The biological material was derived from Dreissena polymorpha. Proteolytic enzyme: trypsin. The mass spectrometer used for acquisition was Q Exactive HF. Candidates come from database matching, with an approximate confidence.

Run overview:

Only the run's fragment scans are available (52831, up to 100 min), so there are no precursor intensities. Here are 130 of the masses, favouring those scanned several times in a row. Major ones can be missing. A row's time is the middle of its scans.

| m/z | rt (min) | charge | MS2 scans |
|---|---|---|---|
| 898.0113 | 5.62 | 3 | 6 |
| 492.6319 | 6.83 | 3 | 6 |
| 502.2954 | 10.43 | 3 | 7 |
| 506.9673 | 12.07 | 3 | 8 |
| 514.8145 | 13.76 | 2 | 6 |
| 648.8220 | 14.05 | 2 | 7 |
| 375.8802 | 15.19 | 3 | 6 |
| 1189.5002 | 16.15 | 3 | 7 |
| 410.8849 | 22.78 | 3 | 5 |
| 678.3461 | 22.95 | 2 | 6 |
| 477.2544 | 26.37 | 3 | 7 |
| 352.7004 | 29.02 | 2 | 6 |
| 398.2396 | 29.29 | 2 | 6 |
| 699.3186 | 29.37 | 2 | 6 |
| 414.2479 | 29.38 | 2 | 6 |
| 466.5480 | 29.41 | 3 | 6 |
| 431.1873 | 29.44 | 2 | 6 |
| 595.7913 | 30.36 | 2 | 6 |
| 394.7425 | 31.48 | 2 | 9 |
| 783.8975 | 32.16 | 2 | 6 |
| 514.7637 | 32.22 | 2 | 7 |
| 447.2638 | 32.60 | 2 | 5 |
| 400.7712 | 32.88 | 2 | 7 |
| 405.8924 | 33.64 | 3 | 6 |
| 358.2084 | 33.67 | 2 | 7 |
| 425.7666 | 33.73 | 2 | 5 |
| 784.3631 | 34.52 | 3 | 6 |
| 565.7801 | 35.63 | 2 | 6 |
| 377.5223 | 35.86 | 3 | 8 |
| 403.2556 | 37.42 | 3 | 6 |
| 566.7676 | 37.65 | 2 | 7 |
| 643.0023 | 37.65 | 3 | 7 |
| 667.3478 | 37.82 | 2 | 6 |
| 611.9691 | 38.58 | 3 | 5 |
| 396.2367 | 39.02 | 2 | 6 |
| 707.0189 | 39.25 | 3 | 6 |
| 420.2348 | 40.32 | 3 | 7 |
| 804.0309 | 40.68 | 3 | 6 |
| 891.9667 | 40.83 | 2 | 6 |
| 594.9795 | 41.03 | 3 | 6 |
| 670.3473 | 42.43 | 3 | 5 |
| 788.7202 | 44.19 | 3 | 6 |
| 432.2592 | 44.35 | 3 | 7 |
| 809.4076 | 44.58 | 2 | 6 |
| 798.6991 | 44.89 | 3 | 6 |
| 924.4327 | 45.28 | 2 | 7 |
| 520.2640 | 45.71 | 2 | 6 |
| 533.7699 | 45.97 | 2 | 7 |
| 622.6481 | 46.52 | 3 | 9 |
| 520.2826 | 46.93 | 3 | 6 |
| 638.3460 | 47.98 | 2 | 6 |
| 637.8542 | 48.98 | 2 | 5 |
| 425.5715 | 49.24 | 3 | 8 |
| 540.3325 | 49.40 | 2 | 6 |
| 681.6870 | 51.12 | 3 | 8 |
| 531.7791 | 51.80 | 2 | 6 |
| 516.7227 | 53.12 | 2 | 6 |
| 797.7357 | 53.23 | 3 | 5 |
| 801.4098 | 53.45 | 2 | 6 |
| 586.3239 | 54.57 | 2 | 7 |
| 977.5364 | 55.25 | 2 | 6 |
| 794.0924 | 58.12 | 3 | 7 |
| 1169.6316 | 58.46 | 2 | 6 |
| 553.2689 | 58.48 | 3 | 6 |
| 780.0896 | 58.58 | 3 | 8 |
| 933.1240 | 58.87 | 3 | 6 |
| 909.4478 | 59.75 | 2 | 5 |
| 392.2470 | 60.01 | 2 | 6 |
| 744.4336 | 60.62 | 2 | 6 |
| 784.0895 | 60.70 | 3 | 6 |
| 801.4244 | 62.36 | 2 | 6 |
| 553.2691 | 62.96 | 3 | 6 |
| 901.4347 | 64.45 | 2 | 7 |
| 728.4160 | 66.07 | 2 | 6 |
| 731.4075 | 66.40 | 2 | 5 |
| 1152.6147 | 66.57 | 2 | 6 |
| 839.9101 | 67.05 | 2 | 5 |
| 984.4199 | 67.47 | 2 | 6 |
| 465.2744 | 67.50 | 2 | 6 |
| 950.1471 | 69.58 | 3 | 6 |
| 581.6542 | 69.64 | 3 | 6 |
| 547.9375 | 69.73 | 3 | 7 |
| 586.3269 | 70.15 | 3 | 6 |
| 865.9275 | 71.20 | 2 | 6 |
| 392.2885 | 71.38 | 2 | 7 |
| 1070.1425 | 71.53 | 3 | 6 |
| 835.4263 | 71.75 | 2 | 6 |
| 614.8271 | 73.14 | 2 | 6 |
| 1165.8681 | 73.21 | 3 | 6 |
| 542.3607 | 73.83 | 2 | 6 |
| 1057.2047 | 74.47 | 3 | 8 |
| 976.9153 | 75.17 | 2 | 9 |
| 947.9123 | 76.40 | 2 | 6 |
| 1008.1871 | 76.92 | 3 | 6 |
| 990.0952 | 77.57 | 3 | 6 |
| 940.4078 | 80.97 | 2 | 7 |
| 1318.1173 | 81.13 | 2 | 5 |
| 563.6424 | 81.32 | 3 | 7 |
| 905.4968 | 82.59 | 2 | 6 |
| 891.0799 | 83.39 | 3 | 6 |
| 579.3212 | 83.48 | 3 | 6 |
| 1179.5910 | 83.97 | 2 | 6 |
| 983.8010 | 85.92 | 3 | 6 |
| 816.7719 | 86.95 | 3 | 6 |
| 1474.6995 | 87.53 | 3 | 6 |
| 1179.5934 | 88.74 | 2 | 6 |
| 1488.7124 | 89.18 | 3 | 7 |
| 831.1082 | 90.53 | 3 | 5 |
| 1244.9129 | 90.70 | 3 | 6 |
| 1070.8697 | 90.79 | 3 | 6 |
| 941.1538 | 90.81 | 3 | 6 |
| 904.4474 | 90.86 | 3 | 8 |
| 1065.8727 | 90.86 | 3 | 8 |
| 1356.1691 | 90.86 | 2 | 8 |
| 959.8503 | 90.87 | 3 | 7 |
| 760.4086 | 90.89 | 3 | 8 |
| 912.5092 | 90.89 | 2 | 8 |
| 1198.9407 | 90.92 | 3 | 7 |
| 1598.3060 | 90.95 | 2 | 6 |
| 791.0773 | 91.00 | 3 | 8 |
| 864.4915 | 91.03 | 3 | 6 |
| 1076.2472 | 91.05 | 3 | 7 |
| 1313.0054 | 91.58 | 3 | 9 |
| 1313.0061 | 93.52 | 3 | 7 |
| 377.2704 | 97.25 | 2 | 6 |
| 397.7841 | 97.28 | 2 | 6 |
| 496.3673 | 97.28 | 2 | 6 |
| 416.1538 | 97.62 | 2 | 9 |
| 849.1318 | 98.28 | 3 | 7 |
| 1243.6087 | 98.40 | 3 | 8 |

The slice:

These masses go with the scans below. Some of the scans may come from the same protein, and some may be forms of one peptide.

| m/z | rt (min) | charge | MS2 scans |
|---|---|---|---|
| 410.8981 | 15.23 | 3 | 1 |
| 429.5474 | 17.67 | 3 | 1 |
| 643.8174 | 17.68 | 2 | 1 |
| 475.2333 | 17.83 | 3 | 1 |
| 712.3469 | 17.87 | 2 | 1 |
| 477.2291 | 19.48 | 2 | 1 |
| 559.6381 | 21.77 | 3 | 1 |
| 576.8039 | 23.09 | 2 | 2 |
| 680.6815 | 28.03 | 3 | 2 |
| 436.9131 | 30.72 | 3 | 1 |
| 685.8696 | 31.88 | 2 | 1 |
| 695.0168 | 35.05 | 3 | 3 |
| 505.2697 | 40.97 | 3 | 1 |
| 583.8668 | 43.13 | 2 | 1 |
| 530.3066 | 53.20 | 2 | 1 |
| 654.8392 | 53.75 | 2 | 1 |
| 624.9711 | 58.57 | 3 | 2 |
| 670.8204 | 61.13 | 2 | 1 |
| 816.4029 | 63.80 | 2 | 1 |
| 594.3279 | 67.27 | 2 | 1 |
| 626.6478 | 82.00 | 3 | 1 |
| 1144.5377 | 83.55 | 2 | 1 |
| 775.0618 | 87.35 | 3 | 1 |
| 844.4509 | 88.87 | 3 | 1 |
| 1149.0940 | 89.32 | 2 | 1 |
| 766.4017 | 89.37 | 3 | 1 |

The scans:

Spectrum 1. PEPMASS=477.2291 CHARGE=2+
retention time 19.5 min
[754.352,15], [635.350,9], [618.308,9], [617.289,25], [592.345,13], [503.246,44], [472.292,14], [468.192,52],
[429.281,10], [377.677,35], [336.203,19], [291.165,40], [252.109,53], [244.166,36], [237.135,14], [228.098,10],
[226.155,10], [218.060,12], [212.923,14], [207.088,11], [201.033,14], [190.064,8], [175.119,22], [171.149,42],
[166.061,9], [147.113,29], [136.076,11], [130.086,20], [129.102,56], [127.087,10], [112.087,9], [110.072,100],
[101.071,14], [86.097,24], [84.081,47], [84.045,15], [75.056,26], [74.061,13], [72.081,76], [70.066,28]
Hits:
1) GC(+57.02)TYGK(+43.01)PK - 65%
2) anything else - 35%
Source protein: Ribosomal protein L15 (DPMN_010003, A0A9D4S0M6), if the peptide is right
Peaks accounted for:
[754.352,15] (unassigned), [635.350,9] (y5), [618.308,9] (unassigned), [617.289,25] (unassigned), [592.345,13] (unassigned), [503.246,44] (unassigned), [472.292,14] (y4), [468.192,52] (unassigned),
[429.281,10] (unassigned), [377.677,35] (unassigned), [336.203,19] (unassigned), [291.165,40] (unassigned), [252.109,53] (unassigned), [244.166,36] (y2), [237.135,14] (unassigned), [228.098,10] (unassigned),
[226.155,10] (y2-H2O), [218.060,12] (b2), [212.923,14] (unassigned), [207.088,11] (unassigned), [201.033,14] (unassigned), [190.064,8] (a2), [175.119,22] (unassigned), [171.149,42] (unassigned),
[166.061,9] (unassigned), [147.113,29] (y1), [136.076,11] (immonium Y), [130.086,20] (y1-NH3), [129.102,56] (y1-H2O), [127.087,10] (unassigned), [112.087,9] (unassigned), [110.072,100] (unassigned),
[101.071,14] (unassigned), [86.097,24] (unassigned), [84.081,47] (immonium K-NH3), [84.045,15] (unassigned), [75.056,26] (unassigned), [74.061,13] (immonium T), [72.081,76] (unassigned), [70.066,28] (immonium P)

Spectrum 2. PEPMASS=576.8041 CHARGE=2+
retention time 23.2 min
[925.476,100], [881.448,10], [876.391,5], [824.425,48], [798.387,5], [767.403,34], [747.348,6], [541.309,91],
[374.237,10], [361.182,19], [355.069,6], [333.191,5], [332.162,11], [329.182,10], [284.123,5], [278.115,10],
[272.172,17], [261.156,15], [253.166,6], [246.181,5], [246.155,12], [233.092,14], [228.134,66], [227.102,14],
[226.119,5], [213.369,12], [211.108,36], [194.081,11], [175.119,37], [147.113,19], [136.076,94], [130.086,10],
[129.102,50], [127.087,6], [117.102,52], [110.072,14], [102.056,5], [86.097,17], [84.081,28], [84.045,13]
Hits:
1) VQTGPEPATPR - 99%
Source protein: (S)-3-amino-2-methylpropionate transaminase (DPMN_032975, A0A9D4RIS5)
Peaks accounted for:
[925.476,100] (y9), [881.448,10] (unassigned), [876.391,5] (unassigned), [824.425,48] (y8), [798.387,5] (unassigned), [767.403,34] (y7), [747.348,6] (unassigned), [541.309,91] (y5),
[374.237,10] (unassigned), [361.182,19] (unassigned), [355.069,6] (unassigned), [333.191,5] (unassigned), [332.162,11] (unassigned), [329.182,10] (b3), [284.123,5] (internal-GPE), [278.115,10] (unassigned),
[272.172,17] (y2), [261.156,15] (unassigned), [253.166,6] (unassigned), [246.181,5] (unassigned), [246.155,12] (unassigned), [233.092,14] (unassigned), [228.134,66] (b2), [227.102,14] (internal-PE),
[226.119,5] (unassigned), [213.369,12] (unassigned), [211.108,36] (b2-NH3), [194.081,11] (unassigned), [175.119,37] (y1), [147.113,19] (unassigned), [136.076,94] (unassigned), [130.086,10] (unassigned),
[129.102,50] (unassigned), [127.087,6] (unassigned), [117.102,52] (unassigned), [110.072,14] (unassigned), [102.056,5] (immonium E), [86.097,17] (unassigned), [84.081,28] (unassigned), [84.045,13] (immonium E-H2O)

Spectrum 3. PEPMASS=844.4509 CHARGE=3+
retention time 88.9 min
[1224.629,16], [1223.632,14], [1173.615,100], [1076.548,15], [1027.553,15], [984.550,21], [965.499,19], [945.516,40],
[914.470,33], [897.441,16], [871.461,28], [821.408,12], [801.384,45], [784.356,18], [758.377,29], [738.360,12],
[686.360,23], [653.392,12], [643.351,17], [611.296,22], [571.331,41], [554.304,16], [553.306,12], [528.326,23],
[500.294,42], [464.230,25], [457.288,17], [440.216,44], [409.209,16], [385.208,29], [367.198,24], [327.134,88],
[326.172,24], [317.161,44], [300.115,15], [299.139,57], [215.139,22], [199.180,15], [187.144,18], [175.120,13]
Hits:
1) YYILPDSLPLDTLLIDDAPK(+43.01)GR - 90%
Source protein: Small nuclear ribonucleoprotein Sm D1 (DPMN_171208, A0A9D4DXN8)
Peaks accounted for:
[1224.629,16] (unassigned), [1223.632,14] (unassigned), [1173.615,100] (unassigned), [1076.548,15] (unassigned), [1027.553,15] (y9), [984.550,21] (unassigned), [965.499,19] (b8), [945.516,40] (unassigned),
[914.470,33] (y8), [897.441,16] (y8-NH3), [871.461,28] (unassigned), [821.408,12] (unassigned), [801.384,45] (y7), [784.356,18] (y7-NH3), [758.377,29] (unassigned), [738.360,12] (unassigned),
[686.360,23] (y6), [653.392,12] (internal-PLDTLL), [643.351,17] (unassigned), [611.296,22] (unassigned), [571.331,41] (y5), [554.304,16] (y5-NH3), [553.306,12] (b4), [528.326,23] (unassigned),
[500.294,42] (y4), [464.230,25] (unassigned), [457.288,17] (unassigned), [440.216,44] (b3), [409.209,16] (unassigned), [385.208,29] (unassigned), [367.198,24] (unassigned), [327.134,88] (b2),
[326.172,24] (internal-LPD), [317.161,44] (unassigned), [300.115,15] (unassigned), [299.139,57] (a2), [215.139,22] (internal-TL), [199.180,15] (unassigned), [187.144,18] (internal-TL-CO), [175.120,13] (y1)

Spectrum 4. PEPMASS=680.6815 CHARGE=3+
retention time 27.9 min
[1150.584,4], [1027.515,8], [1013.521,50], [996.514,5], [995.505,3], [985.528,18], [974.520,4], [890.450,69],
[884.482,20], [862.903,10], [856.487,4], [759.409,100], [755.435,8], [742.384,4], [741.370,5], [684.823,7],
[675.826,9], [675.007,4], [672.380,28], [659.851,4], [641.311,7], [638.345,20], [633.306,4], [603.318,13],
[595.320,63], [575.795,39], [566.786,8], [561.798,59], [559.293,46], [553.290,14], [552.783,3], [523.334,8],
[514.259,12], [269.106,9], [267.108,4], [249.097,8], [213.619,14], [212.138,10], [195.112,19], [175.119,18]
Hits: unassigned

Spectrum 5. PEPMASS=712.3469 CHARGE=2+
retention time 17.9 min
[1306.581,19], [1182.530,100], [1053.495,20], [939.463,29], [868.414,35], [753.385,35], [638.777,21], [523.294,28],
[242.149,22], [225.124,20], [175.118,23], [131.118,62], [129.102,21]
Hits:
1) IQENADTEYGKR - 99%
Source protein: Uncharacterized protein (DPMN_108608, A0A9D4QM87)
Peaks accounted for:
[1306.581,19] (unassigned), [1182.530,100] (y10), [1053.495,20] (y9), [939.463,29] (y8), [868.414,35] (y7), [753.385,35] (y6), [638.777,21] (unassigned), [523.294,28] (y4),
[242.149,22] (b2), [225.124,20] (b2-NH3), [175.118,23] (y1), [131.118,62] (unassigned), [129.102,21] (unassigned)

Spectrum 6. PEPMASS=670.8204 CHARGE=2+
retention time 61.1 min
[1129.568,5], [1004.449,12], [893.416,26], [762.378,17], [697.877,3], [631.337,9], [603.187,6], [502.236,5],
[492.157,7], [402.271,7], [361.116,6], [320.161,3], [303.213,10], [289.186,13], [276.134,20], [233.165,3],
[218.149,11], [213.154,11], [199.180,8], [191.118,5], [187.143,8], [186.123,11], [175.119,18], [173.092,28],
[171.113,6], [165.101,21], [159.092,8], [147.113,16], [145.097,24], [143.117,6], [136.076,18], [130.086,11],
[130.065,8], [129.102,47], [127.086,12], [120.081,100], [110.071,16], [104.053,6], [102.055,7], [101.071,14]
Hits:
1) TAFQMMNDIAAK - 99%
Source protein: Uncharacterized protein (DPMN_145182, A0A9D4F4G9)
Peaks accounted for:
[1129.568,5] (unassigned), [1004.449,12] (y9-NH3), [893.416,26] (y8), [762.378,17] (y7), [697.877,3] (unassigned), [631.337,9] (y6), [603.187,6] (unassigned), [502.236,5] (y9-H2O 2+),
[492.157,7] (internal-MMND), [402.271,7] (y4), [361.116,6] (internal-MND), [320.161,3] (b3), [303.213,10] (unassigned), [289.186,13] (y3), [276.134,20] (internal-FQ), [233.165,3] (unassigned),
[218.149,11] (y2), [213.154,11] (unassigned), [199.180,8] (unassigned), [191.118,5] (unassigned), [187.143,8] (unassigned), [186.123,11] (unassigned), [175.119,18] (unassigned), [173.092,28] (b2),
[171.113,6] (unassigned), [165.101,21] (unassigned), [159.092,8] (unassigned), [147.113,16] (y1), [145.097,24] (a2), [143.117,6] (unassigned), [136.076,18] (unassigned), [130.086,11] (y1-NH3),
[130.065,8] (unassigned), [129.102,47] (y1-H2O), [127.086,12] (unassigned), [120.081,100] (immonium F), [110.071,16] (unassigned), [104.053,6] (immonium M), [102.055,7] (unassigned), [101.071,14] (immonium Q)

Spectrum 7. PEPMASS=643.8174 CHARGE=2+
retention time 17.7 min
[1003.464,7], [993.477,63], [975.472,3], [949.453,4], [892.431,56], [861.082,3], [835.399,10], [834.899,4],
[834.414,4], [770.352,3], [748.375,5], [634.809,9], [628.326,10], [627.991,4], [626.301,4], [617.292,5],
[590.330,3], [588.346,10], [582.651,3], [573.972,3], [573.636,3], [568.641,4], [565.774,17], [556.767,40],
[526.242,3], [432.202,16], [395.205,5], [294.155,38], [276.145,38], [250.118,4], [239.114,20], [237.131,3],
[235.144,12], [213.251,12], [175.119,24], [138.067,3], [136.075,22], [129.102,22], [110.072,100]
Hits:
1) GVHTGSC(+57.02)GAATLR - 99%
Source protein: (S)-3-amino-2-methylpropionate transaminase (DPMN_032975, A0A9D4RIS5)
Peaks accounted for:
[1003.464,7] (unassigned), [993.477,63] (y10), [975.472,3] (y10-H2O), [949.453,4] (unassigned), [892.431,56] (y9), [861.082,3] (unassigned), [835.399,10] (y8), [834.899,4] (unassigned),
[834.414,4] (unassigned), [770.352,3] (unassigned), [748.375,5] (y7), [634.809,9] (precursor-H2O 2+), [628.326,10] (unassigned), [627.991,4] (unassigned), [626.301,4] (unassigned), [617.292,5] (unassigned),
[590.330,3] (unassigned), [588.346,10] (y6), [582.651,3] (unassigned), [573.972,3] (unassigned), [573.636,3] (unassigned), [568.641,4] (unassigned), [565.774,17] (y11 2+), [556.767,40] (b12 2+),
[526.242,3] (unassigned), [432.202,16] (unassigned), [395.205,5] (b4), [294.155,38] (b3), [276.145,38] (b3-H2O), [250.118,4] (unassigned), [239.114,20] (internal-HT), [237.131,3] (unassigned),
[235.144,12] (unassigned), [213.251,12] (unassigned), [175.119,24] (y1), [138.067,3] (unassigned), [136.075,22] (unassigned), [129.102,22] (a2), [110.072,100] (immonium H)

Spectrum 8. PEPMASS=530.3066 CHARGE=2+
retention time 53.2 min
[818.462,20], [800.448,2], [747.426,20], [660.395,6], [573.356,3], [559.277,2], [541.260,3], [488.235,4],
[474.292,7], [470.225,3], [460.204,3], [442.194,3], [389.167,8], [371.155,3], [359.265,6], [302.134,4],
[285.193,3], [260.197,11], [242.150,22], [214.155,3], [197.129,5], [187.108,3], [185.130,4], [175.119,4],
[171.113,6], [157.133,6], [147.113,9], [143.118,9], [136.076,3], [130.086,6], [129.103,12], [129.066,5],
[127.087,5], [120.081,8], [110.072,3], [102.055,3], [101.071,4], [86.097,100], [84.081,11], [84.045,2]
Hits:
1) AGLASSVDVLK - 99%
Source protein: Aminopeptidase (DPMN_188354, A0A9D4DQQ9)
Peaks accounted for:
[818.462,20] (y8), [800.448,2] (y8-H2O), [747.426,20] (y7), [660.395,6] (y6), [573.356,3] (y5), [559.277,2] (unassigned), [541.260,3] (unassigned), [488.235,4] (unassigned),
[474.292,7] (y4), [470.225,3] (unassigned), [460.204,3] (unassigned), [442.194,3] (unassigned), [389.167,8] (internal-SSVD), [371.155,3] (unassigned), [359.265,6] (y3), [302.134,4] (internal-SVD),
[285.193,3] (unassigned), [260.197,11] (y2), [242.150,22] (b3), [214.155,3] (a3), [197.129,5] (unassigned), [187.108,3] (internal-SV), [185.130,4] (internal-LA), [175.119,4] (unassigned),
[171.113,6] (internal-GL), [157.133,6] (internal-LA-CO), [147.113,9] (y1), [143.118,9] (internal-GL-CO), [136.076,3] (unassigned), [130.086,6] (y1-NH3), [129.103,12] (y1-H2O), [129.066,5] (b2),
[127.087,5] (unassigned), [120.081,8] (unassigned), [110.072,3] (unassigned), [102.055,3] (unassigned), [101.071,4] (a2), [86.097,100] (immonium L/I), [84.081,11] (immonium K-NH3), [84.045,2] (unassigned)

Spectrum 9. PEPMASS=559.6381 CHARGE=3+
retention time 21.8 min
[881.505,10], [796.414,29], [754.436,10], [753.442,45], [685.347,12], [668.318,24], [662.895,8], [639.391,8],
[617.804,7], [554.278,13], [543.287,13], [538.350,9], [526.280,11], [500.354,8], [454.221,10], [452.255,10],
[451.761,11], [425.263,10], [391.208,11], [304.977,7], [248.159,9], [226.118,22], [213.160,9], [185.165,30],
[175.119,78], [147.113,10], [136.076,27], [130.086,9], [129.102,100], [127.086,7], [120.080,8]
Hits:
1) RAYYNKQNTLHLR - 99%
Source protein: Ribosomal protein L15 (DPMN_010003, A0A9D4S0M6)
Peaks accounted for:
[881.505,10] (y7), [796.414,29] (b6), [754.436,10] (unassigned), [753.442,45] (y6), [685.347,12] (unassigned), [668.318,24] (b5), [662.895,8] (unassigned), [639.391,8] (y5),
[617.804,7] (unassigned), [554.278,13] (b4), [543.287,13] (unassigned), [538.350,9] (y4), [526.280,11] (a4), [500.354,8] (unassigned), [454.221,10] (b7-NH3 2+), [452.255,10] (unassigned),
[451.761,11] (unassigned), [425.263,10] (y3), [391.208,11] (b3), [304.977,7] (unassigned), [248.159,9] (unassigned), [226.118,22] (unassigned), [213.160,9] (unassigned), [185.165,30] (unassigned),
[175.119,78] (y1), [147.113,10] (unassigned), [136.076,27] (immonium Y), [130.086,9] (unassigned), [129.102,100] (unassigned), [127.086,7] (unassigned), [120.080,8] (unassigned)

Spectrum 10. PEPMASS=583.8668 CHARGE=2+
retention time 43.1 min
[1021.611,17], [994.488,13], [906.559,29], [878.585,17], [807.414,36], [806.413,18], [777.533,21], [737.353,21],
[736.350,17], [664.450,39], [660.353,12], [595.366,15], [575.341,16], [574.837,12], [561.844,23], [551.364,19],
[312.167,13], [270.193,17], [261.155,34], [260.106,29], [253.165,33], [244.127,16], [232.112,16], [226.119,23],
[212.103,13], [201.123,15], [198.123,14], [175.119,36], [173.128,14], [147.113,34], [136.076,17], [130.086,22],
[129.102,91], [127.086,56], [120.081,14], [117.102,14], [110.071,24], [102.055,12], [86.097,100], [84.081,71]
Hits:
1) LRPALILENK - 99%
Source protein: (S)-3-amino-2-methylpropionate transaminase (DPMN_032975, A0A9D4RIS5)
Peaks accounted for:
[1021.611,17] (unassigned), [994.488,13] (unassigned), [906.559,29] (unassigned), [878.585,17] (unassigned), [807.414,36] (unassigned), [806.413,18] (unassigned), [777.533,21] (b7), [737.353,21] (unassigned),
[736.350,17] (unassigned), [664.450,39] (b6), [660.353,12] (unassigned), [595.366,15] (unassigned), [575.341,16] (unassigned), [574.837,12] (unassigned), [561.844,23] (unassigned), [551.364,19] (b5),
[312.167,13] (unassigned), [270.193,17] (b2), [261.155,34] (y2), [260.106,29] (unassigned), [253.165,33] (b2-NH3), [244.127,16] (y2-NH3), [232.112,16] (unassigned), [226.119,23] (unassigned),
[212.103,13] (unassigned), [201.123,15] (unassigned), [198.123,14] (unassigned), [175.119,36] (unassigned), [173.128,14] (unassigned), [147.113,34] (y1), [136.076,17] (unassigned), [130.086,22] (y1-NH3),
[129.102,91] (y1-H2O), [127.086,56] (unassigned), [120.081,14] (unassigned), [117.102,14] (unassigned), [110.071,24] (unassigned), [102.055,12] (immonium E), [86.097,100] (immonium L/I), [84.081,71] (immonium K-NH3)

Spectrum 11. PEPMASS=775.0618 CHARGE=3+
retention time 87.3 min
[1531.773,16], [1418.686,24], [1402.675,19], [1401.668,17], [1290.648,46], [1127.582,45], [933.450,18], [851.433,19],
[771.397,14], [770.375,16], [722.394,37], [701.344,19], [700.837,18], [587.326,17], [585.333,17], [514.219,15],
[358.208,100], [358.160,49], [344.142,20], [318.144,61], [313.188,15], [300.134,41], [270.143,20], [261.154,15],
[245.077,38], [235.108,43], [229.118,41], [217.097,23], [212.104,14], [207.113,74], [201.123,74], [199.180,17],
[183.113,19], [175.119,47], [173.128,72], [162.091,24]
Hits:
1) FSTVEDLIQYYLEHNLPNK - 99%
Source protein: Uncharacterized protein (DPMN_165453, A0A9D4EZP8)
Peaks accounted for:
[1531.773,16] (y12), [1418.686,24] (y11), [1402.675,19] (y11-NH3 isotope), [1401.668,17] (y11-NH3), [1290.648,46] (y10), [1127.582,45] (y9), [933.450,18] (unassigned), [851.433,19] (y7),
[771.397,14] (unassigned), [770.375,16] (unassigned), [722.394,37] (y6), [701.344,19] (y11-NH3 2+), [700.837,18] (unassigned), [587.326,17] (unassigned), [585.333,17] (y5), [514.219,15] (unassigned),
[358.208,100] (y3), [358.160,49] (internal-EDL), [344.142,20] (internal-VED), [318.144,61] (b3-H2O), [313.188,15] (unassigned), [300.134,41] (unassigned), [270.143,20] (unassigned), [261.154,15] (y2),
[245.077,38] (internal-ED), [235.108,43] (b2), [229.118,41] (internal-VE), [217.097,23] (b2-H2O), [212.104,14] (internal-PN), [207.113,74] (a2), [201.123,74] (internal-TV), [199.180,17] (unassigned),
[183.113,19] (internal-TV-H2O), [175.119,47] (unassigned), [173.128,72] (internal-TV-CO), [162.091,24] (unassigned)

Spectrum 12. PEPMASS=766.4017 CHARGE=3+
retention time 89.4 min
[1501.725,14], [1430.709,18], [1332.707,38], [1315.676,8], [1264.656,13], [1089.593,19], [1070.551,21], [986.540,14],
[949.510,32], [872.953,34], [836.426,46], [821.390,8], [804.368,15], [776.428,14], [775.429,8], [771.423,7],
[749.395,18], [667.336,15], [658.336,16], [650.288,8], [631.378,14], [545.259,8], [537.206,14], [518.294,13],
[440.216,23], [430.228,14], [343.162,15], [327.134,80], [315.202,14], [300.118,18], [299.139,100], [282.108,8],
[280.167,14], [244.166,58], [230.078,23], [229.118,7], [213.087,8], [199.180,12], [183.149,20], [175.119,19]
Hits:
1) YYILPDSLPLDTLLIDDAPK plus a sodium ion in place of a proton (+21.982 Da), site not determined - 90%
Source protein: Small nuclear ribonucleoprotein Sm D1 (DPMN_171208, A0A9D4DXN8)
Peaks accounted for:
[1501.725,14] (unassigned), [1430.709,18] (unassigned), [1332.707,38] (y12), [1315.676,8] (y12-NH3), [1264.656,13] (unassigned), [1089.593,19] (unassigned), [1070.551,21] (unassigned), [986.540,14] (unassigned),
[949.510,32] (unassigned), [872.953,34] (y16 2+), [836.426,46] (unassigned), [821.390,8] (unassigned), [804.368,15] (unassigned), [776.428,14] (unassigned), [775.429,8] (unassigned), [771.423,7] (y7),
[749.395,18] (unassigned), [667.336,15] (unassigned), [658.336,16] (y6), [650.288,8] (unassigned), [631.378,14] (unassigned), [545.259,8] (y5), [537.206,14] (unassigned), [518.294,13] (unassigned),
[440.216,23] (b3), [430.228,14] (y4), [343.162,15] (unassigned), [327.134,80] (b2), [315.202,14] (y3), [300.118,18] (internal-PDS), [299.139,100] (a2), [282.108,8] (internal-PDS-H2O),
[280.167,14] (unassigned), [244.166,58] (y2), [230.078,23] (unassigned), [229.118,7] (internal-ID), [213.087,8] (internal-PD), [199.180,12] (unassigned), [183.149,20] (unassigned), [175.119,19] (unassigned)

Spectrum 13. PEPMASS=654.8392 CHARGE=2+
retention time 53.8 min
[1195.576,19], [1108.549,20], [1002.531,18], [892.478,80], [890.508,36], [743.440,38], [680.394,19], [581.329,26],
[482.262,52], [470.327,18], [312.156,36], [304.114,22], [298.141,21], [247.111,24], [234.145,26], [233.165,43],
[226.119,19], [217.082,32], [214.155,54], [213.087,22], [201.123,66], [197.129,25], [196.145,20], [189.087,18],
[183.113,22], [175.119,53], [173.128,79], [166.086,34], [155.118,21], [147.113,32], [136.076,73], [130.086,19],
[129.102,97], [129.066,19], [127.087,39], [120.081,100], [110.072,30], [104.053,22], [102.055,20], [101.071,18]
Hits:
1) LSDTPDVVTFSK - 99%
Source protein: (S)-3-amino-2-methylpropionate transaminase (DPMN_032975, A0A9D4RIS5)
Peaks accounted for:
[1195.576,19] (y11), [1108.549,20] (y10), [1002.531,18] (unassigned), [892.478,80] (y8), [890.508,36] (unassigned), [743.440,38] (unassigned), [680.394,19] (y6), [581.329,26] (y5),
[482.262,52] (y4), [470.327,18] (unassigned), [312.156,36] (internal-PDV), [304.114,22] (internal-SDT), [298.141,21] (b3-H2O), [247.111,24] (unassigned), [234.145,26] (y2), [233.165,43] (unassigned),
[226.119,19] (unassigned), [217.082,32] (internal-DT), [214.155,54] (unassigned), [213.087,22] (internal-PD), [201.123,66] (b2), [197.129,25] (unassigned), [196.145,20] (unassigned), [189.087,18] (internal-DT-CO),
[183.113,22] (b2-H2O), [175.119,53] (unassigned), [173.128,79] (a2), [166.086,34] (unassigned), [155.118,21] (unassigned), [147.113,32] (y1), [136.076,73] (unassigned), [130.086,19] (y1-NH3),
[129.102,97] (y1-H2O), [129.066,19] (unassigned), [127.087,39] (unassigned), [120.081,100] (immonium F), [110.072,30] (unassigned), [104.053,22] (unassigned), [102.055,20] (unassigned), [101.071,18] (unassigned)

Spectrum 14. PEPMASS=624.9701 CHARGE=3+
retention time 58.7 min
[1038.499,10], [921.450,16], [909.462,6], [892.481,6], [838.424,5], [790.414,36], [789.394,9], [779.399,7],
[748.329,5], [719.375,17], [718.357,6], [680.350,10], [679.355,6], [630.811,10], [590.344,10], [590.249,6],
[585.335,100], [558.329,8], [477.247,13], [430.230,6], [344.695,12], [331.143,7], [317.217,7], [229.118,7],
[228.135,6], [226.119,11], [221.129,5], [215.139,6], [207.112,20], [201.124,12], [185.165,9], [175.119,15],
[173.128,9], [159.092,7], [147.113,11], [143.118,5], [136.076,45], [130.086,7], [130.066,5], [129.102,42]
Hits:
1) DGDM(+15.99)LLLFQYC(+57.02)EKPK - 15%
2) KHC(+57.02)RPC(+57.02)SSFFTFIGK with an M+1 precursor - 10%
3) anything else - 75%
Source protein: Uncharacterized protein (DPMN_088226, A0A9D4KU49), if the peptide is right
Fragments explained for the leading candidate:
[1038.499,10] (unassigned), [921.450,16] (b8), [909.462,6] (unassigned), [892.481,6] (unassigned), [838.424,5] (unassigned), [790.414,36] (unassigned), [789.394,9] (unassigned), [779.399,7] (unassigned),
[748.329,5] (unassigned), [719.375,17] (unassigned), [718.357,6] (unassigned), [680.350,10] (unassigned), [679.355,6] (unassigned), [630.811,10] (unassigned), [590.344,10] (unassigned), [590.249,6] (unassigned),
[585.335,100] (unassigned), [558.329,8] (unassigned), [477.247,13] (unassigned), [430.230,6] (unassigned), [344.695,12] (unassigned), [331.143,7] (unassigned), [317.217,7] (unassigned), [229.118,7] (unassigned),
[228.135,6] (unassigned), [226.119,11] (unassigned), [221.129,5] (unassigned), [215.139,6] (unassigned), [207.112,20] (unassigned), [201.124,12] (unassigned), [185.165,9] (unassigned), [175.119,15] (unassigned),
[173.128,9] (unassigned), [159.092,7] (unassigned), [147.113,11] (y1), [143.118,5] (unassigned), [136.076,45] (immonium Y), [130.086,7] (y1-NH3), [130.066,5] (unassigned), [129.102,42] (y1-H2O)

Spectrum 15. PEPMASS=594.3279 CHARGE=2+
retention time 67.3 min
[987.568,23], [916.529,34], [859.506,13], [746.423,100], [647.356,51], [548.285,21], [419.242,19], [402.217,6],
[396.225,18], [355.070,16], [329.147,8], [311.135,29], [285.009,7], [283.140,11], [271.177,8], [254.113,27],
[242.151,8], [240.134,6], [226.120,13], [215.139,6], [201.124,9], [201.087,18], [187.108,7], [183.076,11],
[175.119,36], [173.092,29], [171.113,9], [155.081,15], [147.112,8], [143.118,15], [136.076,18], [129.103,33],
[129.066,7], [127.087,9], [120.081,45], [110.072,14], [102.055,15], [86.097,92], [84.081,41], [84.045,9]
Hits:
1) EAAGIVVEMIR - 99%
Source protein: RuvB-like helicase (DPMN_117986, A0A9D4JLG3)
Peaks accounted for:
[987.568,23] (y9), [916.529,34] (y8), [859.506,13] (y7), [746.423,100] (y6), [647.356,51] (y5), [548.285,21] (y4), [419.242,19] (y3), [402.217,6] (y3-NH3),
[396.225,18] (unassigned), [355.070,16] (unassigned), [329.147,8] (b4), [311.135,29] (b4-H2O), [285.009,7] (unassigned), [283.140,11] (unassigned), [271.177,8] (y2-NH3), [254.113,27] (b3-H2O),
[242.151,8] (internal-AGI), [240.134,6] (unassigned), [226.120,13] (unassigned), [215.139,6] (unassigned), [201.124,9] (unassigned), [201.087,18] (b2), [187.108,7] (unassigned), [183.076,11] (b2-H2O),
[175.119,36] (y1), [173.092,29] (a2), [171.113,9] (internal-GI), [155.081,15] (unassigned), [147.112,8] (unassigned), [143.118,15] (internal-GI-CO), [136.076,18] (unassigned), [129.103,33] (unassigned),
[129.066,7] (internal-AG), [127.087,9] (unassigned), [120.081,45] (unassigned), [110.072,14] (unassigned), [102.055,15] (a1), [86.097,92] (immonium L/I), [84.081,41] (unassigned), [84.045,9] (immonium E-H2O)

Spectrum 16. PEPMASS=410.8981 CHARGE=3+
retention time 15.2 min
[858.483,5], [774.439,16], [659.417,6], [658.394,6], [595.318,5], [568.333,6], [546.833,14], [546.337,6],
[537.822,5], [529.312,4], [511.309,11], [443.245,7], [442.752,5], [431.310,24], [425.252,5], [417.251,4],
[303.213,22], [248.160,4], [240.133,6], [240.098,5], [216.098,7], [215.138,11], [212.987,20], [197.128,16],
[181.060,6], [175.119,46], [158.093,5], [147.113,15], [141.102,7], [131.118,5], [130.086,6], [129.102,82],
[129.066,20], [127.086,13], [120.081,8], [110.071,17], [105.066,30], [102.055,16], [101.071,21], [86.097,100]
Hits:
1) SQIQDIDKRK - 99%
Source protein: Gamma-aminobutyric acid receptor-associated protein-like 2 (DPMN_177804, A0A9D4ECW2)
Peaks accounted for:
[858.483,5] (unassigned), [774.439,16] (y6), [659.417,6] (y5), [658.394,6] (unassigned), [595.318,5] (unassigned), [568.333,6] (unassigned), [546.833,14] (unassigned), [546.337,6] (y4),
[537.822,5] (unassigned), [529.312,4] (y4-NH3), [511.309,11] (unassigned), [443.245,7] (y7-NH3 2+), [442.752,5] (y7-H2O 2+), [431.310,24] (y3), [425.252,5] (unassigned), [417.251,4] (unassigned),
[303.213,22] (y2), [248.160,4] (unassigned), [240.133,6] (unassigned), [240.098,5] (unassigned), [216.098,7] (b2), [215.138,11] (unassigned), [212.987,20] (unassigned), [197.128,16] (unassigned),
[181.060,6] (unassigned), [175.119,46] (unassigned), [158.093,5] (unassigned), [147.113,15] (y1), [141.102,7] (unassigned), [131.118,5] (unassigned), [130.086,6] (y1-NH3), [129.102,82] (y1-H2O),
[129.066,20] (unassigned), [127.086,13] (unassigned), [120.081,8] (unassigned), [110.071,17] (unassigned), [105.066,30] (unassigned), [102.055,16] (unassigned), [101.071,21] (immonium Q), [86.097,100] (immonium L/I)

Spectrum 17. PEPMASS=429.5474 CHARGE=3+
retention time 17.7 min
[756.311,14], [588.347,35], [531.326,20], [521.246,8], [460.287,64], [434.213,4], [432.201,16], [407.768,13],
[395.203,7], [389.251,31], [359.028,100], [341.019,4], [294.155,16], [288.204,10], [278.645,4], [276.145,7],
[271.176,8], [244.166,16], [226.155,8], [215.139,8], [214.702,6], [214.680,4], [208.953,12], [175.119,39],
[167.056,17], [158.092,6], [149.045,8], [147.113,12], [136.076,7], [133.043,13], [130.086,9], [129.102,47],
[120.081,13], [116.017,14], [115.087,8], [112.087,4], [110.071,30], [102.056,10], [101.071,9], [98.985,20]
Same neutral mass as scan 7, at another charge and at about the same time. The peaks in common include that scan's b3, b4, y1 and y6.
Hits:
1) GVHTGSC(+57.02)GAATLR - 99%
Source protein: (S)-3-amino-2-methylpropionate transaminase (DPMN_032975, A0A9D4RIS5)
Peaks accounted for:
[756.311,14] (b8), [588.347,35] (y6), [531.326,20] (y5), [521.246,8] (b6-H2O), [460.287,64] (y4), [434.213,4] (b5-H2O), [432.201,16] (unassigned), [407.768,13] (unassigned),
[395.203,7] (b4), [389.251,31] (y3), [359.028,100] (unassigned), [341.019,4] (unassigned), [294.155,16] (b3), [288.204,10] (y2), [278.645,4] (unassigned), [276.145,7] (b3-H2O),
[271.176,8] (y2-NH3), [244.166,16] (unassigned), [226.155,8] (unassigned), [215.139,8] (internal-TL), [214.702,6] (unassigned), [214.680,4] (unassigned), [208.953,12] (unassigned), [175.119,39] (y1),
[167.056,17] (unassigned), [158.092,6] (y1-NH3), [149.045,8] (unassigned), [147.113,12] (unassigned), [136.076,7] (unassigned), [133.043,13] (immonium C(cam)), [130.086,9] (unassigned), [129.102,47] (a2),
[120.081,13] (unassigned), [116.017,14] (unassigned), [115.087,8] (unassigned), [112.087,4] (immonium R-NH3), [110.071,30] (immonium H), [102.056,10] (unassigned), [101.071,9] (unassigned), [98.985,20] (unassigned)

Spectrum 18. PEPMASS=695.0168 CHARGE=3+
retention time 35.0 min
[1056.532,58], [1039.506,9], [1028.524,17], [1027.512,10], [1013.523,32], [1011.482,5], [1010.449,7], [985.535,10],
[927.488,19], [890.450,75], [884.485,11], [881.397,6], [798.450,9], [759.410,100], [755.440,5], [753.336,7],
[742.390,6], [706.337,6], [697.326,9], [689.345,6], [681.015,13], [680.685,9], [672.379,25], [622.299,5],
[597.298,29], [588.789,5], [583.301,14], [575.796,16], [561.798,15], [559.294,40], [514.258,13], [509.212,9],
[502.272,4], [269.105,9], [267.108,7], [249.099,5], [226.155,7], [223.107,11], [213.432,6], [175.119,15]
Hits: no peptide assigned

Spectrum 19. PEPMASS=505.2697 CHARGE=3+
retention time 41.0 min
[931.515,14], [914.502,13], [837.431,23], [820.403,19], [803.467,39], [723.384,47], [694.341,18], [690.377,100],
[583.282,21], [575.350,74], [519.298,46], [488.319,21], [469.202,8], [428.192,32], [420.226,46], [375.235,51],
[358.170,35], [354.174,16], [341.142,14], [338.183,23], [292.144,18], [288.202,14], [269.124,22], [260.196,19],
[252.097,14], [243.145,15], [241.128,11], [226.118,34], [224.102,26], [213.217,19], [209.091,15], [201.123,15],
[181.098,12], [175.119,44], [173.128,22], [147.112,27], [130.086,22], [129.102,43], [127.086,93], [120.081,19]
Hits:
1) NKDPQQLDSLSIR - 99%
Source protein: Small nuclear ribonucleoprotein Sm D1 (DPMN_171208, A0A9D4DXN8)
Peaks accounted for:
[931.515,14] (y8), [914.502,13] (y8-NH3), [837.431,23] (unassigned), [820.403,19] (unassigned), [803.467,39] (y7), [723.384,47] (unassigned), [694.341,18] (unassigned), [690.377,100] (y6),
[583.282,21] (b5), [575.350,74] (y5), [519.298,46] (unassigned), [488.319,21] (y4), [469.202,8] (internal-DPQQ), [428.192,32] (unassigned), [420.226,46] (unassigned), [375.235,51] (y3),
[358.170,35] (b3), [354.174,16] (internal-PQQ), [341.142,14] (b3-NH3), [338.183,23] (unassigned), [292.144,18] (b5 2+), [288.202,14] (y2), [269.124,22] (unassigned), [260.196,19] (unassigned),
[252.097,14] (unassigned), [243.145,15] (b2), [241.128,11] (unassigned), [226.118,34] (b2-NH3), [224.102,26] (unassigned), [213.217,19] (unassigned), [209.091,15] (unassigned), [201.123,15] (internal-SL),
[181.098,12] (unassigned), [175.119,44] (y1), [173.128,22] (internal-SL-CO), [147.112,27] (unassigned), [130.086,22] (unassigned), [129.102,43] (unassigned), [127.086,93] (unassigned), [120.081,19] (unassigned)

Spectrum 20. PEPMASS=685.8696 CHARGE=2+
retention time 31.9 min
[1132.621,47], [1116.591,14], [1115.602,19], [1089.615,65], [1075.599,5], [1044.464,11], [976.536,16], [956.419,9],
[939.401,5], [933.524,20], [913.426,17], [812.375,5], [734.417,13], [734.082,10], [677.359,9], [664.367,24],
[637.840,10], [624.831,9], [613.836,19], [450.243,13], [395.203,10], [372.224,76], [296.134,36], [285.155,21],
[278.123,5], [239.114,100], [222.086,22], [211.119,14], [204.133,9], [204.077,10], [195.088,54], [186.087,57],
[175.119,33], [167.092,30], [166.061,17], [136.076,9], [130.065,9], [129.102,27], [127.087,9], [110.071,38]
Hits:
1) THGVNQLK(+43.01)FQR - 90%
Source protein: Ribosomal protein L15 (DPMN_010003, A0A9D4S0M6)
Peaks accounted for:
[1132.621,47] (y9), [1116.591,14] (unassigned), [1115.602,19] (y9-NH3), [1089.615,65] (unassigned), [1075.599,5] (y8), [1044.464,11] (unassigned), [976.536,16] (y7), [956.419,9] (unassigned),
[939.401,5] (unassigned), [933.524,20] (unassigned), [913.426,17] (unassigned), [812.375,5] (unassigned), [734.417,13] (unassigned), [734.082,10] (unassigned), [677.359,9] (precursor-NH3 2+), [664.367,24] (unassigned),
[637.840,10] (unassigned), [624.831,9] (unassigned), [613.836,19] (unassigned), [450.243,13] (y3), [395.203,10] (b4), [372.224,76] (unassigned), [296.134,36] (b3), [285.155,21] (unassigned),
[278.123,5] (b3-H2O), [239.114,100] (b2), [222.086,22] (unassigned), [211.119,14] (a2), [204.133,9] (unassigned), [204.077,10] (unassigned), [195.088,54] (unassigned), [186.087,57] (unassigned),
[175.119,33] (y1), [167.092,30] (unassigned), [166.061,17] (unassigned), [136.076,9] (unassigned), [130.065,9] (unassigned), [129.102,27] (unassigned), [127.087,9] (unassigned), [110.071,38] (immonium H)

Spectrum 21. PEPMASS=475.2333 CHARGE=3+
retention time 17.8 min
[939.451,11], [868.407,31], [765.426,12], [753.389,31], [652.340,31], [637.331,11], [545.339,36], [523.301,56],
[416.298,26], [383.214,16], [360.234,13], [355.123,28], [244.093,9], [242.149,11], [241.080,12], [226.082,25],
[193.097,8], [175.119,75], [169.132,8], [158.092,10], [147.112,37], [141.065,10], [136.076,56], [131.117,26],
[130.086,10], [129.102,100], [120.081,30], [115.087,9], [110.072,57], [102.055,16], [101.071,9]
Same neutral mass as scan 5, in a different charge state and at about the same time. Shared peaks include scan 5's b2, y1, y4, y6, y7 and y8.
Hits:
1) IQENADTEYGKR - 99%
Source protein: Uncharacterized protein (DPMN_108608, A0A9D4QM87)
Peaks accounted for:
[939.451,11] (y8), [868.407,31] (y7), [765.426,12] (unassigned), [753.389,31] (y6), [652.340,31] (y5), [637.331,11] (unassigned), [545.339,36] (unassigned), [523.301,56] (y4),
[416.298,26] (unassigned), [383.214,16] (unassigned), [360.234,13] (y3), [355.123,28] (unassigned), [244.093,9] (unassigned), [242.149,11] (b2), [241.080,12] (unassigned), [226.082,25] (unassigned),
[193.097,8] (unassigned), [175.119,75] (y1), [169.132,8] (unassigned), [158.092,10] (y1-NH3), [147.112,37] (unassigned), [141.065,10] (unassigned), [136.076,56] (immonium Y), [131.117,26] (unassigned),
[130.086,10] (unassigned), [129.102,100] (unassigned), [120.081,30] (unassigned), [115.087,9] (unassigned), [110.072,57] (unassigned), [102.055,16] (immonium E), [101.071,9] (immonium Q)

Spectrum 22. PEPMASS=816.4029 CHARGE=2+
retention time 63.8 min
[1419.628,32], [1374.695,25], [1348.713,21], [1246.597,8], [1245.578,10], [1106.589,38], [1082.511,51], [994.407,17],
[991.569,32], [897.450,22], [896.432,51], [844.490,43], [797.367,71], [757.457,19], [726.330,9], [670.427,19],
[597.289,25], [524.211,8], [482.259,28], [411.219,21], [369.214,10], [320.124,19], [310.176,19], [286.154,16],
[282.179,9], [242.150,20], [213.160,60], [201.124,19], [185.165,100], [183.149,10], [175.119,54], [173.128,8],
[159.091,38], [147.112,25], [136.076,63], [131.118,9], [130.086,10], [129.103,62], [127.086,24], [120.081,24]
Hits:
1) VLSSYWVAEDATYK - 99%
Source protein: Ribosomal protein L15 (DPMN_010003, A0A9D4S0M6)
Peaks accounted for:
[1419.628,32] (y12), [1374.695,25] (unassigned), [1348.713,21] (unassigned), [1246.597,8] (unassigned), [1245.578,10] (y10), [1106.589,38] (unassigned), [1082.511,51] (y9), [994.407,17] (unassigned),
[991.569,32] (unassigned), [897.450,22] (unassigned), [896.432,51] (y8), [844.490,43] (unassigned), [797.367,71] (y7), [757.457,19] (unassigned), [726.330,9] (y6), [670.427,19] (unassigned),
[597.289,25] (y5), [524.211,8] (internal-SSYW), [482.259,28] (y4), [411.219,21] (y3), [369.214,10] (b4-H2O), [320.124,19] (unassigned), [310.176,19] (y2), [286.154,16] (internal-WV),
[282.179,9] (b3-H2O), [242.150,20] (unassigned), [213.160,60] (b2), [201.124,19] (internal-LS), [185.165,100] (a2), [183.149,10] (unassigned), [175.119,54] (unassigned), [173.128,8] (internal-LS-CO),
[159.091,38] (immonium W), [147.112,25] (y1), [136.076,63] (immonium Y), [131.118,9] (unassigned), [130.086,10] (y1-NH3), [129.103,62] (y1-H2O), [127.086,24] (unassigned), [120.081,24] (unassigned)

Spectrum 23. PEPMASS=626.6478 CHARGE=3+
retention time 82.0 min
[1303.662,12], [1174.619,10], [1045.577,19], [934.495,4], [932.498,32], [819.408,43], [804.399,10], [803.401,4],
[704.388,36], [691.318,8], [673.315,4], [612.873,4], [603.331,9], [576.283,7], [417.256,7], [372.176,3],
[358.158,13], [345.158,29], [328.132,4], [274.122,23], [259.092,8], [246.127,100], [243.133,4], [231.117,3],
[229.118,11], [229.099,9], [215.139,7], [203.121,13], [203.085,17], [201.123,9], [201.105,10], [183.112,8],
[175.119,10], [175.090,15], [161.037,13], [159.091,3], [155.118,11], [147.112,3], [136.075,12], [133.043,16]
Hits:
1) C(+57.02)LAMVEELIDTWNRK - 99%
Source protein: (S)-3-amino-2-methylpropionate transaminase (DPMN_032975, A0A9D4RIS5)
Peaks accounted for:
[1303.662,12] (y10), [1174.619,10] (y9), [1045.577,19] (y8), [934.495,4] (unassigned), [932.498,32] (y7), [819.408,43] (y6), [804.399,10] (unassigned), [803.401,4] (unassigned),
[704.388,36] (y5), [691.318,8] (unassigned), [673.315,4] (unassigned), [612.873,4] (unassigned), [603.331,9] (y4), [576.283,7] (unassigned), [417.256,7] (y3), [372.176,3] (internal-EEL),
[358.158,13] (internal-VEE), [345.158,29] (b3), [328.132,4] (unassigned), [274.122,23] (b2), [259.092,8] (internal-EE), [246.127,100] (a2), [243.133,4] (internal-EL), [231.117,3] (internal-MV),
[229.118,11] (internal-VE), [229.099,9] (unassigned), [215.139,7] (internal-EL-CO), [203.121,13] (internal-MV-CO), [203.085,17] (internal-AM), [201.123,9] (internal-VE-CO), [201.105,10] (unassigned), [183.112,8] (unassigned),
[175.119,10] (unassigned), [175.090,15] (internal-AM-CO), [161.037,13] (unassigned), [159.091,3] (immonium W), [155.118,11] (unassigned), [147.112,3] (y1), [136.075,12] (unassigned), [133.043,16] (a1)

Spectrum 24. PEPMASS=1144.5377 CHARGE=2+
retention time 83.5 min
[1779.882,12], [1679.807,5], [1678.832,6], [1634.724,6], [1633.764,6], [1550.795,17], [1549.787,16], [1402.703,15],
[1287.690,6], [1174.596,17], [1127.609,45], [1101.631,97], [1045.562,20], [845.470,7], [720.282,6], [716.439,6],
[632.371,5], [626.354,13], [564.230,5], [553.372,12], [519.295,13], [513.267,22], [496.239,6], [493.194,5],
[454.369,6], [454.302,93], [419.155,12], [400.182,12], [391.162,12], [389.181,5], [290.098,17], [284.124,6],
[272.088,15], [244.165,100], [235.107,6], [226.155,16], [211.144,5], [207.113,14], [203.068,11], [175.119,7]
Hits:
1) SDSFATEFDLEAEEYVPLPK with an M+1 precursor - 99%
Source protein: RuvB-like helicase (DPMN_117986, A0A9D4JLG3)
Peaks accounted for:
[1779.882,12] (y15), [1679.807,5] (unassigned), [1678.832,6] (y14), [1634.724,6] (unassigned), [1633.764,6] (unassigned), [1550.795,17] (y13 isotope), [1549.787,16] (y13), [1402.703,15] (y12),
[1287.690,6] (y11), [1174.596,17] (y10), [1127.609,45] (unassigned), [1101.631,97] (unassigned), [1045.562,20] (y9), [845.470,7] (y7), [720.282,6] (b7-H2O), [716.439,6] (y6),
[632.371,5] (unassigned), [626.354,13] (unassigned), [564.230,5] (unassigned), [553.372,12] (y5), [519.295,13] (unassigned), [513.267,22] (unassigned), [496.239,6] (unassigned), [493.194,5] (internal-TEFD),
[454.369,6] (unassigned), [454.302,93] (y4), [419.155,12] (b4-H2O), [400.182,12] (unassigned), [391.162,12] (unassigned), [389.181,5] (unassigned), [290.098,17] (b3), [284.124,6] (unassigned),
[272.088,15] (b3-H2O), [244.165,100] (y2), [235.107,6] (internal-SF), [226.155,16] (y2-H2O), [211.144,5] (internal-PL), [207.113,14] (internal-SF-CO), [203.068,11] (b2), [175.119,7] (unassigned)

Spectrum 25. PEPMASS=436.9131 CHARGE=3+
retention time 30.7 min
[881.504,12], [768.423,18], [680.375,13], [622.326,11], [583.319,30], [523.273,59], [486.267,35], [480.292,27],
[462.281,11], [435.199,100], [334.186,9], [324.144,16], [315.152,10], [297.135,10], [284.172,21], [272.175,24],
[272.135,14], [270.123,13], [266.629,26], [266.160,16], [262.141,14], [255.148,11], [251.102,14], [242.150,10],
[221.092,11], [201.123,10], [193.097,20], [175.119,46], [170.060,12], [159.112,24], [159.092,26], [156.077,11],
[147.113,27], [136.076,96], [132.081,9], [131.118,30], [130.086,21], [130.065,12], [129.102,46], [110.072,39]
Hits:
1) IQWIC(+57.02)KPVHK - 99%
Source protein: Ribosomal protein L15 (DPMN_010003, A0A9D4S0M6)
Peaks accounted for:
[881.504,12] (y7), [768.423,18] (y6), [680.375,13] (unassigned), [622.326,11] (unassigned), [583.319,30] (unassigned), [523.273,59] (unassigned), [486.267,35] (unassigned), [480.292,27] (y4),
[462.281,11] (y4-H2O), [435.199,100] (unassigned), [334.186,9] (internal-PVH), [324.144,16] (unassigned), [315.152,10] (unassigned), [297.135,10] (unassigned), [284.172,21] (y2), [272.175,24] (unassigned),
[272.135,14] (unassigned), [270.123,13] (unassigned), [266.629,26] (unassigned), [266.160,16] (y2-H2O), [262.141,14] (unassigned), [255.148,11] (unassigned), [251.102,14] (unassigned), [242.150,10] (b2),
[221.092,11] (unassigned), [201.123,10] (unassigned), [193.097,20] (unassigned), [175.119,46] (unassigned), [170.060,12] (unassigned), [159.112,24] (unassigned), [159.092,26] (immonium W), [156.077,11] (unassigned),
[147.113,27] (y1), [136.076,96] (unassigned), [132.081,9] (unassigned), [131.118,30] (unassigned), [130.086,21] (y1-NH3), [130.065,12] (unassigned), [129.102,46] (y1-H2O), [110.072,39] (immonium H)
Probably mixed in: DRYPPPPPVDR/3 at m/z 436.89, with 175.119 y1, 272.135 b2, 435.199 b3, 486.267 y4, 583.319 y5, 680.375 y6

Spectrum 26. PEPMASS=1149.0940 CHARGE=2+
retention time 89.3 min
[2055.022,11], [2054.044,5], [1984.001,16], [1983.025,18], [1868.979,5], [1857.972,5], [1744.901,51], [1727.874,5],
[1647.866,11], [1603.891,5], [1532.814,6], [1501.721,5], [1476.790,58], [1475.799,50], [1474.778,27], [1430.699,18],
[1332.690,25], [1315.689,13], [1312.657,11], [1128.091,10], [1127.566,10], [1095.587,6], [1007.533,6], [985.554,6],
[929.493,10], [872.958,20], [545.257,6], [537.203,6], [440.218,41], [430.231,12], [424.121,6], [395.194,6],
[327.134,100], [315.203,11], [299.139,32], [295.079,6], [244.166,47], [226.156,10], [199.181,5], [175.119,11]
The same neutral mass as scan 12, in a different charge state and at about the same time. Recurring here: scan 12's b2, b3, y2, y3, y4, y5, y12 and y16 2+.
Hits:
1) YYILPDSLPLDTLLIDDAPK + a sodium ion in place of a proton (+21.982 Da) (site open) - 90%
Source protein: Small nuclear ribonucleoprotein Sm D1 (DPMN_171208, A0A9D4DXN8)
Peaks accounted for:
[2055.022,11] (unassigned), [2054.044,5] (b18), [1984.001,16] (unassigned), [1983.025,18] (b17), [1868.979,5] (unassigned), [1857.972,5] (y17), [1744.901,51] (y16), [1727.874,5] (y16-NH3),
[1647.866,11] (y15), [1603.891,5] (unassigned), [1532.814,6] (y14), [1501.721,5] (unassigned), [1476.790,58] (unassigned), [1475.799,50] (unassigned), [1474.778,27] (unassigned), [1430.699,18] (unassigned),
[1332.690,25] (y12), [1315.689,13] (y12-NH3), [1312.657,11] (b11), [1128.091,10] (unassigned), [1127.566,10] (unassigned), [1095.587,6] (unassigned), [1007.533,6] (unassigned), [985.554,6] (y9),
[929.493,10] (y17 2+), [872.958,20] (y16 2+), [545.257,6] (y5), [537.203,6] (unassigned), [440.218,41] (b3), [430.231,12] (y4), [424.121,6] (unassigned), [395.194,6] (unassigned),
[327.134,100] (b2), [315.203,11] (y3), [299.139,32] (a2), [295.079,6] (unassigned), [244.166,47] (y2), [226.156,10] (y2-H2O), [199.181,5] (unassigned), [175.119,11] (unassigned)

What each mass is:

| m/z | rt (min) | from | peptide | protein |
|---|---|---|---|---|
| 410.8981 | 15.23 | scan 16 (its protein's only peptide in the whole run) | SQIQDIDKRK | Gamma-aminobutyric acid receptor-associated protein-like 2 (A0A9D4ECW2) (rests on one peptide) |
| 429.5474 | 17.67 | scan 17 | GVHTGSC(+57.02)GAATLR | (S)-3-amino-2-methylpropionate transaminase (A0A9D4RIS5) |
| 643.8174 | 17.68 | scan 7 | GVHTGSC(+57.02)GAATLR | (S)-3-amino-2-methylpropionate transaminase (A0A9D4RIS5) |
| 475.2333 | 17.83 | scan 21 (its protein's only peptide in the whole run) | IQENADTEYGKR | Uncharacterized protein (A0A9D4QM87) (rests on one peptide) |
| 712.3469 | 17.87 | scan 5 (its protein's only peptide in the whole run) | IQENADTEYGKR | Uncharacterized protein (A0A9D4QM87) (rests on one peptide) |
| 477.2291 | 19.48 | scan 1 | GC(+57.02)TYGK(+43.01)PK (uncertain) | Ribosomal protein L15 (A0A9D4S0M6), if the peptide is right |
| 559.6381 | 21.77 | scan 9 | RAYYNKQNTLHLR | Ribosomal protein L15 (A0A9D4S0M6) |
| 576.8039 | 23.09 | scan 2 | VQTGPEPATPR | (S)-3-amino-2-methylpropionate transaminase (A0A9D4RIS5) |
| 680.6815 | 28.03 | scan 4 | unassigned | - |
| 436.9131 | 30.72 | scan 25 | IQWIC(+57.02)KPVHK | Ribosomal protein L15 (A0A9D4S0M6) |
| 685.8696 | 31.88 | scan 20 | THGVNQLK(+43.01)FQR | Ribosomal protein L15 (A0A9D4S0M6) |
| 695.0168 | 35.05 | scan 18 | unassigned | - |
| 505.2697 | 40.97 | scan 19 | NKDPQQLDSLSIR | Small nuclear ribonucleoprotein Sm D1 (A0A9D4DXN8) |
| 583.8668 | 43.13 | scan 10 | LRPALILENK | (S)-3-amino-2-methylpropionate transaminase (A0A9D4RIS5) |
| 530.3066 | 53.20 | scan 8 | AGLASSVDVLK | Aminopeptidase (A0A9D4DQQ9) |
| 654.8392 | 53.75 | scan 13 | LSDTPDVVTFSK | (S)-3-amino-2-methylpropionate transaminase (A0A9D4RIS5) |
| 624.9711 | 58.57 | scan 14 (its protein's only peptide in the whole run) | DGDM(+15.99)LLLFQYC(+57.02)EKPK (only a guess) | Uncharacterized protein (A0A9D4KU49), if the peptide is right (rests on one peptide) |
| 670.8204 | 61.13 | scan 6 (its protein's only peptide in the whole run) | TAFQMMNDIAAK | Uncharacterized protein (A0A9D4F4G9) (rests on one peptide) |
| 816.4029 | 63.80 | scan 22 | VLSSYWVAEDATYK | Ribosomal protein L15 (A0A9D4S0M6) |
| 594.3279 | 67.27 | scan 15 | EAAGIVVEMIR | RuvB-like helicase (A0A9D4JLG3) |
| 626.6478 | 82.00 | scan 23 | C(+57.02)LAMVEELIDTWNRK | (S)-3-amino-2-methylpropionate transaminase (A0A9D4RIS5) |
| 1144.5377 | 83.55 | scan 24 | SDSFATEFDLEAEEYVPLPK with an M+1 precursor | RuvB-like helicase (A0A9D4JLG3) |
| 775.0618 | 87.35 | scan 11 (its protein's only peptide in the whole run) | FSTVEDLIQYYLEHNLPNK | Uncharacterized protein (A0A9D4EZP8) (rests on one peptide) |
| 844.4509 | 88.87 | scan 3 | YYILPDSLPLDTLLIDDAPK(+43.01)GR | Small nuclear ribonucleoprotein Sm D1 (A0A9D4DXN8) |
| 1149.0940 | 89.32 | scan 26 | YYILPDSLPLDTLLIDDAPK, carrying a sodium ion in place of a proton (+21.982 Da) at an undetermined site | Small nuclear ribonucleoprotein Sm D1 (A0A9D4DXN8) |
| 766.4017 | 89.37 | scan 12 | YYILPDSLPLDTLLIDDAPK plus a sodium ion in place of a proton (+21.982 Da), site not determined | Small nuclear ribonucleoprotein Sm D1 (A0A9D4DXN8) |

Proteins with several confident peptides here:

- Scans 2, 7, 10, 13, 17 and 23: 5 peptides of (S)-3-amino-2-methylpropionate transaminase (DPMN_032975, A0A9D4RIS5). These scans cover residues 33-43, 267-281, 344-355 and 459-481 of its 499 residues.
- Scans 3, 12, 19 and 26: 3 peptides of Small nuclear ribonucleoprotein Sm D1 (DPMN_171208, A0A9D4DXN8). These scans cover residues 49-61 and 67-88 of its 125 residues.
- Scans 9, 20, 22 and 25: 4 peptides of Ribosomal protein L15 (DPMN_010003, A0A9D4S0M6). These scans cover residues 86-96, 115-128, 148-157 and 189-201 of its 204 residues. Scan 1 may belong here too.
- Scans 15 and 24: 2 peptides of RuvB-like helicase (DPMN_117986, A0A9D4JLG3). These scans cover residues 47-57 and 206-225 of its 456 residues.